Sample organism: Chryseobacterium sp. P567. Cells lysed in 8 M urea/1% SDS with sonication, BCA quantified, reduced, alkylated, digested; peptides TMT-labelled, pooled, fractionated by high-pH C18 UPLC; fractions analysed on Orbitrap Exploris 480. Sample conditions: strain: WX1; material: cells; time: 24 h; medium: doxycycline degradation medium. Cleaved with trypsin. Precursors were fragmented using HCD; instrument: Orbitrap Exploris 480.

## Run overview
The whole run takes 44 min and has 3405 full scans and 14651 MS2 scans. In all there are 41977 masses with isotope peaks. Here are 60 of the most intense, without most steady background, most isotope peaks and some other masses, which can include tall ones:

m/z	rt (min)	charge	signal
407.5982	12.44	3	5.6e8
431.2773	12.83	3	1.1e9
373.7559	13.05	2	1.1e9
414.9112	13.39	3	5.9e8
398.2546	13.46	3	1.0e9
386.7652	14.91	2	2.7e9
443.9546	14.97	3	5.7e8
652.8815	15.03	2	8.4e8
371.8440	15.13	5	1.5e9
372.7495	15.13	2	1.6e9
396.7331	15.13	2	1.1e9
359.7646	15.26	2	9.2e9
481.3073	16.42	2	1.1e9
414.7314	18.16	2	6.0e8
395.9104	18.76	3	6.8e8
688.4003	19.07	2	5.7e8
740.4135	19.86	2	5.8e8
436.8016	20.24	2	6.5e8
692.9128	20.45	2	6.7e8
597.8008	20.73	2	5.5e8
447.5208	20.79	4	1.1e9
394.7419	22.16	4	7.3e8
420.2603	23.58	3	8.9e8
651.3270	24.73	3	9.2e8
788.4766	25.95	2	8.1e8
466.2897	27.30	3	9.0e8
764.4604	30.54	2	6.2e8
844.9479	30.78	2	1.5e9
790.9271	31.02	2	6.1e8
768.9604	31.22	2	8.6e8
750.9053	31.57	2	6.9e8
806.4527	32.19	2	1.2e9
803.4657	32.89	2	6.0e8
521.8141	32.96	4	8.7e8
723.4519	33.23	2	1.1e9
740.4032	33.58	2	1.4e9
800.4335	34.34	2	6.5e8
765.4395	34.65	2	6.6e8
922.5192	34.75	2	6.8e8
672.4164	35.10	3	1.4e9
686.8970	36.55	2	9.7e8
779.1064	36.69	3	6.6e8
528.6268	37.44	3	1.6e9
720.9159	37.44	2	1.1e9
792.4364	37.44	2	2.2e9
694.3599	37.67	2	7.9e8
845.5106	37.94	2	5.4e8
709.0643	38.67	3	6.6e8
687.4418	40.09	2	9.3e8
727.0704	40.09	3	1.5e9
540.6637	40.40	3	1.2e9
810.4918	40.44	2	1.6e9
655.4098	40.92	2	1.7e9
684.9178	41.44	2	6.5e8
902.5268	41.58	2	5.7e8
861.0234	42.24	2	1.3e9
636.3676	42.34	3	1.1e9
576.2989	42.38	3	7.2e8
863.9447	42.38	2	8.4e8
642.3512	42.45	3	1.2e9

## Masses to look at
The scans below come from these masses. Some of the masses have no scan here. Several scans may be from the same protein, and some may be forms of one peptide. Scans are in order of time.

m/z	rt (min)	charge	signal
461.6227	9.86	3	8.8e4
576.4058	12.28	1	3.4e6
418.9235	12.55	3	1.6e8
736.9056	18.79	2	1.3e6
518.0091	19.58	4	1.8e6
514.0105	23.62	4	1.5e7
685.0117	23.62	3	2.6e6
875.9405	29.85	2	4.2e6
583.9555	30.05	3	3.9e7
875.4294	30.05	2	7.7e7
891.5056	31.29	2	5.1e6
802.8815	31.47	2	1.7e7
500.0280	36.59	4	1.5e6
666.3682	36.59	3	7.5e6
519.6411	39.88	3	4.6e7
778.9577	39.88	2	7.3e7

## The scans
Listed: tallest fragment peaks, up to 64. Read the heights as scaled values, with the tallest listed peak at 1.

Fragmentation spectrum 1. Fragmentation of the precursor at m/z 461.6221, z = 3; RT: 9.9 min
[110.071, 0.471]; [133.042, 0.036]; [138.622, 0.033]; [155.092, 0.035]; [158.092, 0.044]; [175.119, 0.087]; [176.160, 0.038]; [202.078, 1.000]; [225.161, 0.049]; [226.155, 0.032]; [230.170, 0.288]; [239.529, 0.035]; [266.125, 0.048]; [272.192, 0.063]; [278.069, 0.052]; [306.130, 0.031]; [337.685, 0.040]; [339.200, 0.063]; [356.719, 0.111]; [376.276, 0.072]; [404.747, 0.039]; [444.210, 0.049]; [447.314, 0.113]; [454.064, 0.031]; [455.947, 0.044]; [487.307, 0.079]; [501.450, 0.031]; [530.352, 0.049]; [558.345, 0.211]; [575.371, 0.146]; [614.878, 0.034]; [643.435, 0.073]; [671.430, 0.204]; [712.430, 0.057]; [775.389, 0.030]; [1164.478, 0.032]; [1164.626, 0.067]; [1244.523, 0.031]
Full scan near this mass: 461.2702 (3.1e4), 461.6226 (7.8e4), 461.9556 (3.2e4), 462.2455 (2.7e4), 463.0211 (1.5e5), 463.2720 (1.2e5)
What each peak is: 376.276: y1; 447.314: y2; 575.371: y3; 712.430: y4; 356.719: y4²⁺; 487.307: b2; 558.345: b3; 671.430: b4; 404.747: b5²⁺; 530.352: a3; 643.435: a4; 455.947: prec-NH3³⁺; 266.125: internal HQ; 110.071: Imm-H; 230.170: cleaved tag
Likeliest peptide: K[+229.1629]EAIHQAK[+229.1629] (probable, 85%); else [+229.1629]-KEAIHQAK[+229.1629] (unlikely, 10%)
Same sequence; the site is what is uncertain.

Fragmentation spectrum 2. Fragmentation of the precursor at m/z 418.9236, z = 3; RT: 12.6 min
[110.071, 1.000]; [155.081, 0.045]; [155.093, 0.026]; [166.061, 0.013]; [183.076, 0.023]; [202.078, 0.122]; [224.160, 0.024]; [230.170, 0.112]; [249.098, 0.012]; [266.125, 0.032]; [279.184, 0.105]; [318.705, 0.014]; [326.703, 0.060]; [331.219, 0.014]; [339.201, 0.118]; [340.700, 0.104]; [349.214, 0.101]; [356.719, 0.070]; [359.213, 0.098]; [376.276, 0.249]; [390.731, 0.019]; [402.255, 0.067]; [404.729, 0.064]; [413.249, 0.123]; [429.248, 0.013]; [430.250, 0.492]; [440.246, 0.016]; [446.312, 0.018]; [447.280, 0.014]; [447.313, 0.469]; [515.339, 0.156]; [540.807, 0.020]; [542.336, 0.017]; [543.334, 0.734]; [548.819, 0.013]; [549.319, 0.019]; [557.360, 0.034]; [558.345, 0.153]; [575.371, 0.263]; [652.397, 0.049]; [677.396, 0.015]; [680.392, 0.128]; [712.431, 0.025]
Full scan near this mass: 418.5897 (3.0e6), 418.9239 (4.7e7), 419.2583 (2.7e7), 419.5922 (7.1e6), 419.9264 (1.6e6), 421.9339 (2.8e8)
What each peak is: 376.276: y1; 447.313: y2; 224.160: y2²⁺; 575.371: y3; 712.431: y4; 356.719: y4²⁺; 359.213: b1; 430.250: b2; 543.334: b3; 680.392: b4; 340.700: b4²⁺; 404.729: b5²⁺; 440.246: b6²⁺; 557.360: y3-H2O; 558.345: y3-NH3; 331.219: a1; 402.255: a2; 515.339: a3; 652.397: a4; 413.249: prec-NH3³⁺; 266.125: internal HQ; 110.071: Imm-H; 230.170: cleaved tag
Likeliest peptide: [+229.1629]-EALHQAK[+229.1629] (probable, 85%); else [+229.1629]-EAIHQAK[+229.1629] (unlikely, 15%)
The sequence fits with Ile and with Leu.

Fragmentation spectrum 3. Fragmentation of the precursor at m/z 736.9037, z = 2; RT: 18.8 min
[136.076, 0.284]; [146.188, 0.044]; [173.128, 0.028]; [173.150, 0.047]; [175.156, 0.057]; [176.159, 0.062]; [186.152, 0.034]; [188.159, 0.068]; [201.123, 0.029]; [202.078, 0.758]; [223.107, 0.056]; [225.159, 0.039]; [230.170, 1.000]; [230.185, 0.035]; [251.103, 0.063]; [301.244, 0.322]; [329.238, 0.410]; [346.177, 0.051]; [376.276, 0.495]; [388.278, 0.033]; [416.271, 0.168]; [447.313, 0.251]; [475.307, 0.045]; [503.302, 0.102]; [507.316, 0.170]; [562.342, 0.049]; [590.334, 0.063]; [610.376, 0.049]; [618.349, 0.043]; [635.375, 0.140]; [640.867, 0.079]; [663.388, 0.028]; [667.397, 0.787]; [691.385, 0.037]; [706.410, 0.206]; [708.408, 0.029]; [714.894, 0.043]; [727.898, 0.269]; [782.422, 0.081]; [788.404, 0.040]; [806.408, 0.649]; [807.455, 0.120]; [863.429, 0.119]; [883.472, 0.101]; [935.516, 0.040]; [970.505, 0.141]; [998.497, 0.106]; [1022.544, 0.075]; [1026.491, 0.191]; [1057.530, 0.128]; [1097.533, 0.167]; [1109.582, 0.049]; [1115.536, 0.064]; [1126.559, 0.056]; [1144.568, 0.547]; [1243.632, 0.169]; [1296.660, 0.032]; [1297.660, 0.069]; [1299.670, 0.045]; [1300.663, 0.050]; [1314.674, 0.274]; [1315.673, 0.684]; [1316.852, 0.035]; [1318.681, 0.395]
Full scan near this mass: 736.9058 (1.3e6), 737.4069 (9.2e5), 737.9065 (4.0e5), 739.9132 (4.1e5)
What each peak is: 376.276: y1; 447.313: y2; 610.376: y3; 667.397: y4; 782.422: y5; 883.472: y6; 970.505: y7; 1057.530: y8; 1144.568: y9; 329.238: b1; 416.271: b2; 503.302: b3; 590.334: b4; 691.385: b5; 806.408: b6; 863.429: b7; 1026.491: b8; 1097.533: b9; 1126.559: y9-H2O; 788.404: b6-H2O; 301.244: a1; 388.278: a2; 475.307: a3; 562.342: a4; 663.388: a5; 998.497: a8; 727.898: prec-H2O²⁺; 136.076: Imm-Y; 230.170: cleaved tag
Likeliest peptide: [+229.1629]-VSSSTDGYAK[+229.1629] (confident, 99%)

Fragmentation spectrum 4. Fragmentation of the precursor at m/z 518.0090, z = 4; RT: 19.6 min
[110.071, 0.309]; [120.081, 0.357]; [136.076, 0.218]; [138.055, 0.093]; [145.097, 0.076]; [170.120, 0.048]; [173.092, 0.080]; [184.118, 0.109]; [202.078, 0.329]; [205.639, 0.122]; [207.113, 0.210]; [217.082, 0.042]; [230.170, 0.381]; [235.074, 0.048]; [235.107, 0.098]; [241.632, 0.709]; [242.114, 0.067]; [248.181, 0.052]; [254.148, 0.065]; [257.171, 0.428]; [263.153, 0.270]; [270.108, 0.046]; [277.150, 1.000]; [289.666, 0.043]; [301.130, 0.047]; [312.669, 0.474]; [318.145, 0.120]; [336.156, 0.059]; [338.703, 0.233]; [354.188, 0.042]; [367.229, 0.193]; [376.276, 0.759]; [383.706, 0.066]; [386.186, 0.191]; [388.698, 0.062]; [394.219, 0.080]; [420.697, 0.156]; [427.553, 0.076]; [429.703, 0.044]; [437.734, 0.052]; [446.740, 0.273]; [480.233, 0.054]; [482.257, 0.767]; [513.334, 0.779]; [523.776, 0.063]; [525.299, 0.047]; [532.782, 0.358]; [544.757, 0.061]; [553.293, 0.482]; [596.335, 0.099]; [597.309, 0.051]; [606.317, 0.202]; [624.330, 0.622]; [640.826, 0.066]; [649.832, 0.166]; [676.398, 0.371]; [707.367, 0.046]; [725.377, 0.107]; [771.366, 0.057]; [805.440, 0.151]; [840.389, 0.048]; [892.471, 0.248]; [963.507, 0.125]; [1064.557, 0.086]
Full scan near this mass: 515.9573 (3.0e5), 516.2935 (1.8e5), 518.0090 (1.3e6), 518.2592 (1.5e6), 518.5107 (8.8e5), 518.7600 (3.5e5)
What each peak is: 376.276: y1; 513.334: y2; 257.171: y2²⁺; 676.398: y3; 338.703: y3²⁺; 805.440: y4; 892.471: y5; 446.740: y5²⁺; 963.507: y6; 1064.557: y7; 532.782: y7²⁺; 606.317: y8²⁺; 649.832: y9²⁺; 367.229: b1; 184.118: b1²⁺; 482.257: b2; 241.632: b2²⁺; 553.293: b3; 277.150: b3²⁺; 624.330: b4; 312.669: b4²⁺; 771.366: b5; 386.186: b5²⁺; 429.703: b6²⁺; 394.219: y4-H2O²⁺; 437.734: y5-H2O²⁺; 523.776: y7-H2O²⁺; 597.309: y8-H2O²⁺; 640.826: y9-H2O²⁺; 707.367: b5-CH4SO; 840.389: b6-H2O; 420.697: b6-H2O²⁺; 544.757: b8-H2O²⁺; 525.299: a3; 596.335: a4; 145.097: internal TA-CO; 173.092: internal TA; 207.113: internal SF-CO; 217.082: internal SE; 235.074: internal M[+15.9949]S; 235.107: internal SF; 301.130: internal YH; 318.145: internal SFT-H2O; 336.156: internal SFT; 110.071: Imm-H; 120.081: Imm-F; 136.076: Imm-Y; 230.170: cleaved tag
Likeliest peptide: [+229.1629]-HDAAM[+15.9949]SFTASEYHK[+229.1629] (confident, 99%)

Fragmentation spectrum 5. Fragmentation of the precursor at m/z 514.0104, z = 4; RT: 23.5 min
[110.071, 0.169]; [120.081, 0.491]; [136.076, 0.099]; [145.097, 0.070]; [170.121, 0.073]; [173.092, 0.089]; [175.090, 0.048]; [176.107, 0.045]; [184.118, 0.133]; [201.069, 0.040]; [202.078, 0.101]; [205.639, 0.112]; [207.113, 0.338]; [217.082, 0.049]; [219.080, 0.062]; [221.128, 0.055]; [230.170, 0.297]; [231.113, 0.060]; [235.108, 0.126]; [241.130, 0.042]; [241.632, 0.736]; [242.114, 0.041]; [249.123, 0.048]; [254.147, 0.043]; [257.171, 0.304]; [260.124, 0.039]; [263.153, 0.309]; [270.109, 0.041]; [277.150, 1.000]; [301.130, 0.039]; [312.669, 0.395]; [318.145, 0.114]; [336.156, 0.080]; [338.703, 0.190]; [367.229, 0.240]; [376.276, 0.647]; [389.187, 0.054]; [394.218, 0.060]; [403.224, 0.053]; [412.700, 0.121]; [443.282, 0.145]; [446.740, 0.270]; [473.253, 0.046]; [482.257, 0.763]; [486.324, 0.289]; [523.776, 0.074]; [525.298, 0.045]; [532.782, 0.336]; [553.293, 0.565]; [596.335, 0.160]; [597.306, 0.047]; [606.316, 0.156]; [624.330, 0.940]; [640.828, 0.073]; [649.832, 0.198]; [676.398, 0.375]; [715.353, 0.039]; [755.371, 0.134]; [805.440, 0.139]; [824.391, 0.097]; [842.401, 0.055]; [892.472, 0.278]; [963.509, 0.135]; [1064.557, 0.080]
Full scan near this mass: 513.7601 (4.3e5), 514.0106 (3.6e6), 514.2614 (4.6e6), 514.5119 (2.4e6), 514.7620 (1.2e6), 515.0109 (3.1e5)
Relative to scan 4, the neutral mass is about 15.99 Da lighter. Recurring here: that scan's y4, y5, y5²⁺, y6, y7, y7²⁺, y8²⁺ and y9²⁺. Moved by the same mass: that scan's b5 to 755.371.
What each peak is: 376.276: y1; 257.171: y2²⁺; 676.398: y3; 338.703: y3²⁺; 805.440: y4; 403.224: y4²⁺; 892.472: y5; 446.740: y5²⁺; 963.509: y6; 1064.557: y7; 532.782: y7²⁺; 606.316: y8²⁺; 649.832: y9²⁺; 715.353: y10²⁺; 367.229: b1; 184.118: b1²⁺; 482.257: b2; 241.632: b2²⁺; 553.293: b3; 277.150: b3²⁺; 624.330: b4; 312.669: b4²⁺; 755.371: b5; 842.401: b6; 394.218: y4-H2O²⁺; 473.253: y6-H2O²⁺; 523.776: y7-H2O²⁺; 597.306: y8-H2O²⁺; 640.828: y9-H2O²⁺; 824.391: b6-H2O; 412.700: b6-H2O²⁺; 525.298: a3; 596.335: a4; 145.097: internal TA-CO; 173.092: internal TA; 201.069: internal MS-H2O; 207.113: internal SF-CO; 217.082: internal SE; 219.080: internal MS; 221.128: internal FT-CO; 231.113: internal FT-H2O; 235.108: internal SF; 242.114: internal TAS-H2O; 249.123: internal FT; 260.124: internal TAS; 301.130: internal YH; 318.145: internal SFT-H2O; 336.156: internal SFT; 110.071: Imm-H; 120.081: Imm-F; 136.076: Imm-Y; 230.170: cleaved tag
Likeliest peptide: [+229.1629]-HDAAMSFTASEYHK[+229.1629] (confident, 99%)

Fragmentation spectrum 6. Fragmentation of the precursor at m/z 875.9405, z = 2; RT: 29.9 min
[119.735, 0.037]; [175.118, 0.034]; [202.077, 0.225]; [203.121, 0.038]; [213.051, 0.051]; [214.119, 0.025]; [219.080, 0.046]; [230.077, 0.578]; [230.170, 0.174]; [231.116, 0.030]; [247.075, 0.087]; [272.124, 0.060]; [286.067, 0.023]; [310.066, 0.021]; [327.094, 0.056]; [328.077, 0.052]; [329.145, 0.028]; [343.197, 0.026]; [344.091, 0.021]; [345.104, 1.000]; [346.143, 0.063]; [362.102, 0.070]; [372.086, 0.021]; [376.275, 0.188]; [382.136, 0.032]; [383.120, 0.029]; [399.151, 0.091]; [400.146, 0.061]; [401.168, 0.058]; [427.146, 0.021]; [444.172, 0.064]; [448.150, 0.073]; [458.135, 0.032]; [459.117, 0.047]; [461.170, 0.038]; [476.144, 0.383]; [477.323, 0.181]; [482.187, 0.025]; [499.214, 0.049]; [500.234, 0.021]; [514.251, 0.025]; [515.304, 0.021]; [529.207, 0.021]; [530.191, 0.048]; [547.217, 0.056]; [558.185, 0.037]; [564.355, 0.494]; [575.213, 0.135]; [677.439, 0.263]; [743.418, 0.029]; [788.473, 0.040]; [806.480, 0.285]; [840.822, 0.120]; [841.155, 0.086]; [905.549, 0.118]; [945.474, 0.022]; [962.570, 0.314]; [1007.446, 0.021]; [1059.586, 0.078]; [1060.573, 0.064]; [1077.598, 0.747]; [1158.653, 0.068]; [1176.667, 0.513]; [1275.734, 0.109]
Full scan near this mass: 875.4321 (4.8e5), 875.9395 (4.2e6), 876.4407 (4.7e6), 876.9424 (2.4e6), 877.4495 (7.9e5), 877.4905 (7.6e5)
What each peak is: no ion series assigned
Likeliest peptide: no reliable match

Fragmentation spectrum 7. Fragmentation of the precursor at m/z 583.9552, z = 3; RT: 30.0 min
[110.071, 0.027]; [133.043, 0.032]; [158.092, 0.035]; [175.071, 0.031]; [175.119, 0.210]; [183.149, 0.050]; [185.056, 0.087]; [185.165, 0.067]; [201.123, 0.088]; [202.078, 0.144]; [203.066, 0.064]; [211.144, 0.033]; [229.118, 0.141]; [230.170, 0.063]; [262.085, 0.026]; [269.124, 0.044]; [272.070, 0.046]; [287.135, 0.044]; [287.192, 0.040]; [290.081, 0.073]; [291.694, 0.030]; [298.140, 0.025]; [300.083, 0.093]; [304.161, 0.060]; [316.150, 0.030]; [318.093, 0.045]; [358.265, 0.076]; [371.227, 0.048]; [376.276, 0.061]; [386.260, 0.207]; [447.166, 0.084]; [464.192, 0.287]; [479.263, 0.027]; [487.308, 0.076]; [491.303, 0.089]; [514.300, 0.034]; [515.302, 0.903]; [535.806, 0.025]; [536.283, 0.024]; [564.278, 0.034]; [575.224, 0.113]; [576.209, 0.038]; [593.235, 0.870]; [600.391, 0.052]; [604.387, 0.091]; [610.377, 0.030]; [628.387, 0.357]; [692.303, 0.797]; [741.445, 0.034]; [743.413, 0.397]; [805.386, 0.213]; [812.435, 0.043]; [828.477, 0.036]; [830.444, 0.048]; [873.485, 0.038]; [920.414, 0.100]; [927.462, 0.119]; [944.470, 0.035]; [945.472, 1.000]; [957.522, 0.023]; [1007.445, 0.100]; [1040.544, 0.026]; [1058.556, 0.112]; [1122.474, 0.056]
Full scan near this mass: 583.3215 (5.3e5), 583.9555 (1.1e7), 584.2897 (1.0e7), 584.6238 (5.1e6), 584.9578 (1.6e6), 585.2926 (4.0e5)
What each peak is: 175.119: y1; 304.161: y2; 464.192: y3; 593.235: y4; 692.303: y5; 805.386: y6; 920.414: y7; 1007.445: y8; 1122.474: y9; 287.192: b1; 386.260: b2; 515.302: b3; 628.387: b4; 743.413: b5; 830.444: b6; 945.472: b7; 1058.556: b8; 158.092: y1-NH3; 287.135: y2-NH3; 447.166: y3-NH3; 575.224: y4-H2O; 576.209: y4-NH3; 610.377: b4-H2O; 812.435: b6-H2O; 927.462: b7-H2O; 1040.544: b8-H2O; 358.265: a2; 487.308: a3; 600.391: a4; 175.071: internal DS-CO; 185.056: internal DS-H2O; 201.123: internal VE-CO; 203.066: internal DS; 229.118: internal VE; 262.085: internal EC[+57.0215]-CO; 272.070: internal EC[+57.0215]-H2O; 290.081: internal EC[+57.0215]; 298.140: internal IDS-H2O; 300.083: internal DSD-H2O; 316.150: internal IDS; 318.093: internal DSD; 133.043: Imm-C(cam); 230.170: cleaved tag
Likeliest peptide: [+229.1629]-GVEIDSDLVEC[+57.0215]ER (confident, 99%)

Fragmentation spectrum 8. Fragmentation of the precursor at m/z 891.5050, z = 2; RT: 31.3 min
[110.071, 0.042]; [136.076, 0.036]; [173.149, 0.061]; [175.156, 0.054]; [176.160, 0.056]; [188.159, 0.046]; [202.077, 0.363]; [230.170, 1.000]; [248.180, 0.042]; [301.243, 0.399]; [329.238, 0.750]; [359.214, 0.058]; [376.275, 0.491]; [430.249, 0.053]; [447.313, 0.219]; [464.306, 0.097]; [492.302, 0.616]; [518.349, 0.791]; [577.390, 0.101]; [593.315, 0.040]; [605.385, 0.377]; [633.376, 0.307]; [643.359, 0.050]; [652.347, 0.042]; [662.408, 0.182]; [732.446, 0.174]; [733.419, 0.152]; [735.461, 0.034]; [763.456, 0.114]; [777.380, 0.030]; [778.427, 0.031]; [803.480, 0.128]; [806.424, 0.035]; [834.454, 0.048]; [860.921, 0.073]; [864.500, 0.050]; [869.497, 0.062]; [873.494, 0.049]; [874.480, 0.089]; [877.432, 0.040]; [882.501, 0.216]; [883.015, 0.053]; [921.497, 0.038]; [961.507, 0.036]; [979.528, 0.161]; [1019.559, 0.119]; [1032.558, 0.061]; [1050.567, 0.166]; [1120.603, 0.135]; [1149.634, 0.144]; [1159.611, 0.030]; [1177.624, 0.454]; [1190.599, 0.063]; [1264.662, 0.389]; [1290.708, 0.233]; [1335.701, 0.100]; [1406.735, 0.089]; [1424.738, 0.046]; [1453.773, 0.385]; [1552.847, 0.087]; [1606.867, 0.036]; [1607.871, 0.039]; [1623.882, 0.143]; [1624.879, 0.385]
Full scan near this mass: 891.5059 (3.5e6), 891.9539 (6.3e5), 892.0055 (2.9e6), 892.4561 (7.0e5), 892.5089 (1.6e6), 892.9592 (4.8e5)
What each peak is: 376.275: y1; 447.313: y2; 518.349: y3; 633.376: y4; 732.446: y5; 803.480: y6; 1019.559: y8; 1120.603: y9; 1177.624: y10; 1290.708: y11; 1453.773: y12; 329.238: b1; 492.302: b2; 605.385: b3; 662.408: b4; 763.456: b5; 979.528: b7; 1050.567: b8; 1149.634: b9; 1264.662: b10; 1335.701: b11; 1406.735: b12; 873.494: y7-NH3; 1159.611: y10-H2O; 874.480: b6-H2O; 1032.558: b8-H2O; 301.243: a1; 464.306: a2; 577.390: a3; 735.461: a5; 882.501: prec-H2O²⁺; 136.076: Imm-Y; 230.170: cleaved tag
Likeliest peptide: [+229.1629]-VYLGTESAVDAAK[+229.1629] (confident, 99%)

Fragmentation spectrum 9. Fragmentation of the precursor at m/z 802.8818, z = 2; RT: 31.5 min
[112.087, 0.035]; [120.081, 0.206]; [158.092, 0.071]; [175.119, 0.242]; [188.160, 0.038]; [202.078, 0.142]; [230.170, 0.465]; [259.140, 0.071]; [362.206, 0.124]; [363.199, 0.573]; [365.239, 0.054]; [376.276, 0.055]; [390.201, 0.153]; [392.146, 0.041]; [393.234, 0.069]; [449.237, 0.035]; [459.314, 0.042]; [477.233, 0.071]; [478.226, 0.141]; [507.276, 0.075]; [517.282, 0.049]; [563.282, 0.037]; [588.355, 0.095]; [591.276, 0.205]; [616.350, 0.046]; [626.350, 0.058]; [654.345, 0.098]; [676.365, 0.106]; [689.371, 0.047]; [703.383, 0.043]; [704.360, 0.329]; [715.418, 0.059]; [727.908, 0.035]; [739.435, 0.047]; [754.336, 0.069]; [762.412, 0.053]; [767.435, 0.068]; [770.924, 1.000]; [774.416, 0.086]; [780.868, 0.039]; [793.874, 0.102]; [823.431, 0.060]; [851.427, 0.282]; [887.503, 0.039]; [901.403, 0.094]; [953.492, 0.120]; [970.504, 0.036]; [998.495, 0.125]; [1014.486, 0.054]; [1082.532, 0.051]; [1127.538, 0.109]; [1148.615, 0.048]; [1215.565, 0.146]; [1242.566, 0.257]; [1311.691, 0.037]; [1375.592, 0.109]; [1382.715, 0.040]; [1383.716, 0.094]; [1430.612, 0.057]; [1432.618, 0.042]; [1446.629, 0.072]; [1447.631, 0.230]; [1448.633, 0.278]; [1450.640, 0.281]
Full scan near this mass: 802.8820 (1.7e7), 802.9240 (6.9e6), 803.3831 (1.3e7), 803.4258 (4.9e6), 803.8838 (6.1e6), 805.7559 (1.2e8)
What each peak is: 175.119: y1; 363.199: y3; 478.226: y4; 754.336: y6; 901.403: y7; 1014.486: y8; 1215.565: y10; 390.201: b1; 477.233: b2; 591.276: b3; 704.360: b4; 851.427: b5; 998.495: b6; 1127.538: b7; 1242.566: b8; 158.092: y1-NH3; 259.140: y2-NH3; 362.206: a1; 449.237: a2; 563.282: a3; 676.365: a4; 823.431: a5; 970.504: a6; 793.874: prec-H2O²⁺; 392.146: internal FED; 112.087: Imm-R-NH3; 120.081: Imm-F; 230.170: cleaved tag
Likeliest peptide: [+229.1629]-C[+57.0215]SNLFFEDSTR (confident, 99%)

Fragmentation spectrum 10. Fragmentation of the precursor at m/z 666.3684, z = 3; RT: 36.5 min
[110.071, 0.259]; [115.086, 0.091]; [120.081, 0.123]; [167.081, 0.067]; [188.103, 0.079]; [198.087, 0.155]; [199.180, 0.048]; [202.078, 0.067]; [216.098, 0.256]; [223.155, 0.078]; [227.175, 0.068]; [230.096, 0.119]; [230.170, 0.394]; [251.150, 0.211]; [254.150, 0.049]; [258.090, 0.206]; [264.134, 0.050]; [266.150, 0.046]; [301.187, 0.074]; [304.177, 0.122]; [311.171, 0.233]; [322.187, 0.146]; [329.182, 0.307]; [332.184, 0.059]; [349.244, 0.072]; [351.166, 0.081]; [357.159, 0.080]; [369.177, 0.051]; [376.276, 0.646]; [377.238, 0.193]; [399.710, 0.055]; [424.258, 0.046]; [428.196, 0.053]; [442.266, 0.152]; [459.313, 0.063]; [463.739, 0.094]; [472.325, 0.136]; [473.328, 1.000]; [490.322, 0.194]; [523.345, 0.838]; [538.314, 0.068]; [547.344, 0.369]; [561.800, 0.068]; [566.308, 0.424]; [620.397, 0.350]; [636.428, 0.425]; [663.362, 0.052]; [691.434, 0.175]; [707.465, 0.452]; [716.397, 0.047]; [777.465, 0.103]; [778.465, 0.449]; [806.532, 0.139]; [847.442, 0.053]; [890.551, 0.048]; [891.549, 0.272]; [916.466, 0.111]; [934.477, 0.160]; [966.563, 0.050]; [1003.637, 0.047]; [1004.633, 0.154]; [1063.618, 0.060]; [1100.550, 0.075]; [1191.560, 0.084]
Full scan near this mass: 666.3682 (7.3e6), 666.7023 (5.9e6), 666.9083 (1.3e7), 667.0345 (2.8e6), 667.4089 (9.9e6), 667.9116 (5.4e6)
What each peak is: 376.276: y1; 523.345: y2; 636.428: y3; 707.465: y4; 806.532: y5; 966.563: y6; 1063.618: y7; 716.397: y11²⁺; 251.150: b2; 322.187: b3; 566.308: b5; 663.362: b6; 332.184: b6²⁺; 847.442: b8; 934.477: b9; 1191.560: b11; 304.177: b3-H2O; 916.466: b9-H2O; 223.155: a2; 538.314: a5; 230.096: internal PC[+57.0215]-CO; 258.090: internal PC[+57.0215]; 357.159: internal PC[+57.0215]V; 369.177: internal PPSS; 428.196: internal PC[+57.0215]VA; 110.071: Imm-H; 120.081: Imm-F; 230.170: cleaved tag
Likeliest peptide: HLAPFPPSSPC[+57.0215]VALFK[+229.1629] (confident, 99%)

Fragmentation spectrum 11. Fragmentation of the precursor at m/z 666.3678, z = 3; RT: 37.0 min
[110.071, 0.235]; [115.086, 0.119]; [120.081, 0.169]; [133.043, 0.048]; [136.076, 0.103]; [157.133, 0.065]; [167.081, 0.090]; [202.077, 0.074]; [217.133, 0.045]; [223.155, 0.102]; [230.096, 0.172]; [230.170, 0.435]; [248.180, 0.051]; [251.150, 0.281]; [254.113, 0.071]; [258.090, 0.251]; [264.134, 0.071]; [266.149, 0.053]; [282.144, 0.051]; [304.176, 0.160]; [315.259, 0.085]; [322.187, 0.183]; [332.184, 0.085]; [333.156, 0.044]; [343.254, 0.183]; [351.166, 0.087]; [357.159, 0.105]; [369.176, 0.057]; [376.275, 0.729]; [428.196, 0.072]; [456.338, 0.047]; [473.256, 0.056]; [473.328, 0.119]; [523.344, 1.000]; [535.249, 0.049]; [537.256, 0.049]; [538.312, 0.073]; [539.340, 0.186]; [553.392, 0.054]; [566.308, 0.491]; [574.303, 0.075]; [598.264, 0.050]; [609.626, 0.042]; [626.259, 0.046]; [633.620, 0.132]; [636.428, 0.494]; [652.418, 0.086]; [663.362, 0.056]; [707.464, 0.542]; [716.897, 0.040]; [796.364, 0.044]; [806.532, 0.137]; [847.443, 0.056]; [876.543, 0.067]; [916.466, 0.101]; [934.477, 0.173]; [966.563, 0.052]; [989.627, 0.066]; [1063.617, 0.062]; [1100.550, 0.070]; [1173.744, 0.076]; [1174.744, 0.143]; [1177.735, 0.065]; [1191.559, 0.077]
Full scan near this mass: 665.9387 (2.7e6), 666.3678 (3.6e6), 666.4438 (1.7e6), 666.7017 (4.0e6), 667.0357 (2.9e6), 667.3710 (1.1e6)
Same precursor as scan 10. The peaks in common include that scan's b11, y1, y2, y3, y4, y5, y6 and y7.
What each peak is: 376.275: y1; 523.344: y2; 636.428: y3; 707.464: y4; 806.532: y5; 966.563: y6; 1063.617: y7; 251.150: b2; 322.187: b3; 566.308: b5; 663.362: b6; 332.184: b6²⁺; 847.443: b8; 934.477: b9; 1191.559: b11; 304.176: b3-H2O; 916.466: b9-H2O; 223.155: a2; 538.312: a5; 230.096: internal PC[+57.0215]-CO; 258.090: internal PC[+57.0215]; 264.134: internal PPS-H2O; 282.144: internal PPS; 357.159: internal PC[+57.0215]V; 369.176: internal PPSS; 428.196: internal PC[+57.0215]VA; 626.259: internal PPSSPC[+57.0215]; 110.071: Imm-H; 120.081: Imm-F; 133.043: Imm-C(cam); 230.170: cleaved tag
Likeliest peptide: HLAPFPPSSPC[+57.0215]VALFK[+229.1629] (confident, 99%)

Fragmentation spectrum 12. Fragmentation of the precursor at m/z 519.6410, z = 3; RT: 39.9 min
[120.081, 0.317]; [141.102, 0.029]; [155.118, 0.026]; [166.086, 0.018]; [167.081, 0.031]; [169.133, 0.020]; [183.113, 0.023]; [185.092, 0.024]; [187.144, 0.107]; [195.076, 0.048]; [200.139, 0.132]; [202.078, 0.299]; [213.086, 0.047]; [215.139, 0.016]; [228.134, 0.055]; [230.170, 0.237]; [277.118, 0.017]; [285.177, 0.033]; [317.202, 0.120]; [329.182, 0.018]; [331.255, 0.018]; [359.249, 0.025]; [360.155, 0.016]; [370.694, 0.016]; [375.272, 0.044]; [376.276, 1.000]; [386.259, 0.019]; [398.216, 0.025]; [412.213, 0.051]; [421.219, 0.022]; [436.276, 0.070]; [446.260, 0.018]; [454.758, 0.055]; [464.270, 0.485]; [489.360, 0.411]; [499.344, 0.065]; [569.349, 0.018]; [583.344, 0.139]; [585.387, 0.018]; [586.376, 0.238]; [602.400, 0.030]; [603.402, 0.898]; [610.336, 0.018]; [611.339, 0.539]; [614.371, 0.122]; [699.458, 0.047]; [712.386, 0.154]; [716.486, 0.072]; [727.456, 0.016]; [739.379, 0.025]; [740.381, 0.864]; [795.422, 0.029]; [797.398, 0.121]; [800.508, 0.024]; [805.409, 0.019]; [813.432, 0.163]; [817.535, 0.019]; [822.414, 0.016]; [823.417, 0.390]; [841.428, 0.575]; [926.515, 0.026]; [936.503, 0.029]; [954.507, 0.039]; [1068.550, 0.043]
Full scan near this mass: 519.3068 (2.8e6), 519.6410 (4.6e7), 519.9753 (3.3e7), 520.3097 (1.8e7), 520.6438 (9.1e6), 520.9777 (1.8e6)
What each peak is: 376.276: y1; 489.360: y2; 603.402: y3; 716.486: y4; 817.535: y5; 317.202: b1; 464.270: b2; 611.339: b3; 740.381: b4; 841.428: b5; 954.507: b6; 1068.550: b7; 359.249: y1-NH3; 586.376: y3-NH3; 699.458: y4-NH3; 800.508: y5-NH3; 446.260: b2-H2O; 823.417: b5-H2O; 936.503: b6-H2O; 436.276: a2; 583.344: a3; 712.386: a4; 813.432: a5; 926.515: a6; 187.144: internal TI-CO; 200.139: internal IN-CO; 215.139: internal TI; 228.134: internal IN; 277.118: internal FE; 329.182: internal TIN; 120.081: Imm-F; 230.170: cleaved tag
Likeliest peptide: [+229.1629]-SFFETINIK[+229.1629] (confident, 99%)

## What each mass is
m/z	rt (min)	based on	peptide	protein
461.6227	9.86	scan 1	K[+229.1629]EAIHQAK[+229.1629] (site uncertain)	pepE
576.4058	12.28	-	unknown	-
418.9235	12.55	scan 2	[+229.1629]-EALHQAK[+229.1629]	pepE
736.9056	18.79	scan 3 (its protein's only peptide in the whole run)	[+229.1629]-VSSSTDGYAK[+229.1629]	Aminotransferase class V-fold PLP-dependent enzyme (A0A411DU63) (rests on one peptide)
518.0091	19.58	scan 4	[+229.1629]-HDAAM[+15.9949]SFTASEYHK[+229.1629]	pyrB
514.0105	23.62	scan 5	[+229.1629]-HDAAMSFTASEYHK[+229.1629]	pyrB
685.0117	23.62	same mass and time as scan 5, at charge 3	[+229.1629]-HDAAMSFTASEYHK[+229.1629]	pyrB
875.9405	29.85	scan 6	unknown	-
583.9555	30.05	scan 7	[+229.1629]-GVEIDSDLVEC[+57.0215]ER	pyrB
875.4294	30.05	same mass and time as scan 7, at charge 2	[+229.1629]-GVEIDSDLVEC[+57.0215]ER	pyrB
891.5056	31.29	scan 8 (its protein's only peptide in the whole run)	[+229.1629]-VYLGTESAVDAAK[+229.1629]	Hydroxymethylglutaryl-CoA synthase family protein (A0A411DJ81) (rests on one peptide)
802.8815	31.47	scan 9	[+229.1629]-C[+57.0215]SNLFFEDSTR	pyrB
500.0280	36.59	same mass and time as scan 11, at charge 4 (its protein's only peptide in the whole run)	HLAPFPPSSPC[+57.0215]VALFK[+229.1629]	BrxA/BrxB family bacilliredoxin (A0A1Z3W628) (rests on one peptide)
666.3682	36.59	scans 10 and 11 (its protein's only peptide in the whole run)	HLAPFPPSSPC[+57.0215]VALFK[+229.1629]	BrxA/BrxB family bacilliredoxin (A0A1Z3W628) (rests on one peptide)
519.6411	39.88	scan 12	[+229.1629]-SFFETINIK[+229.1629]	a variant or close relative of pepE
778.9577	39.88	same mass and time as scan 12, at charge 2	[+229.1629]-SFFETINIK[+229.1629]	a variant or close relative of pepE

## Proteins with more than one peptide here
- Scans 1, 2 and 12: 3 peptides of Dipeptidase PepE (pepE, A0A411DQ97, Chryseobacterium indologenes) or of its close relatives.
- Scans 4, 5, 7 and 9: 3 peptides of Aspartate carbamoyltransferase (pyrB, A0AAD0YT14, Chryseobacterium indologenes). These scans cover residues 36-46, 214-227 and 254-266 of its 296 residues.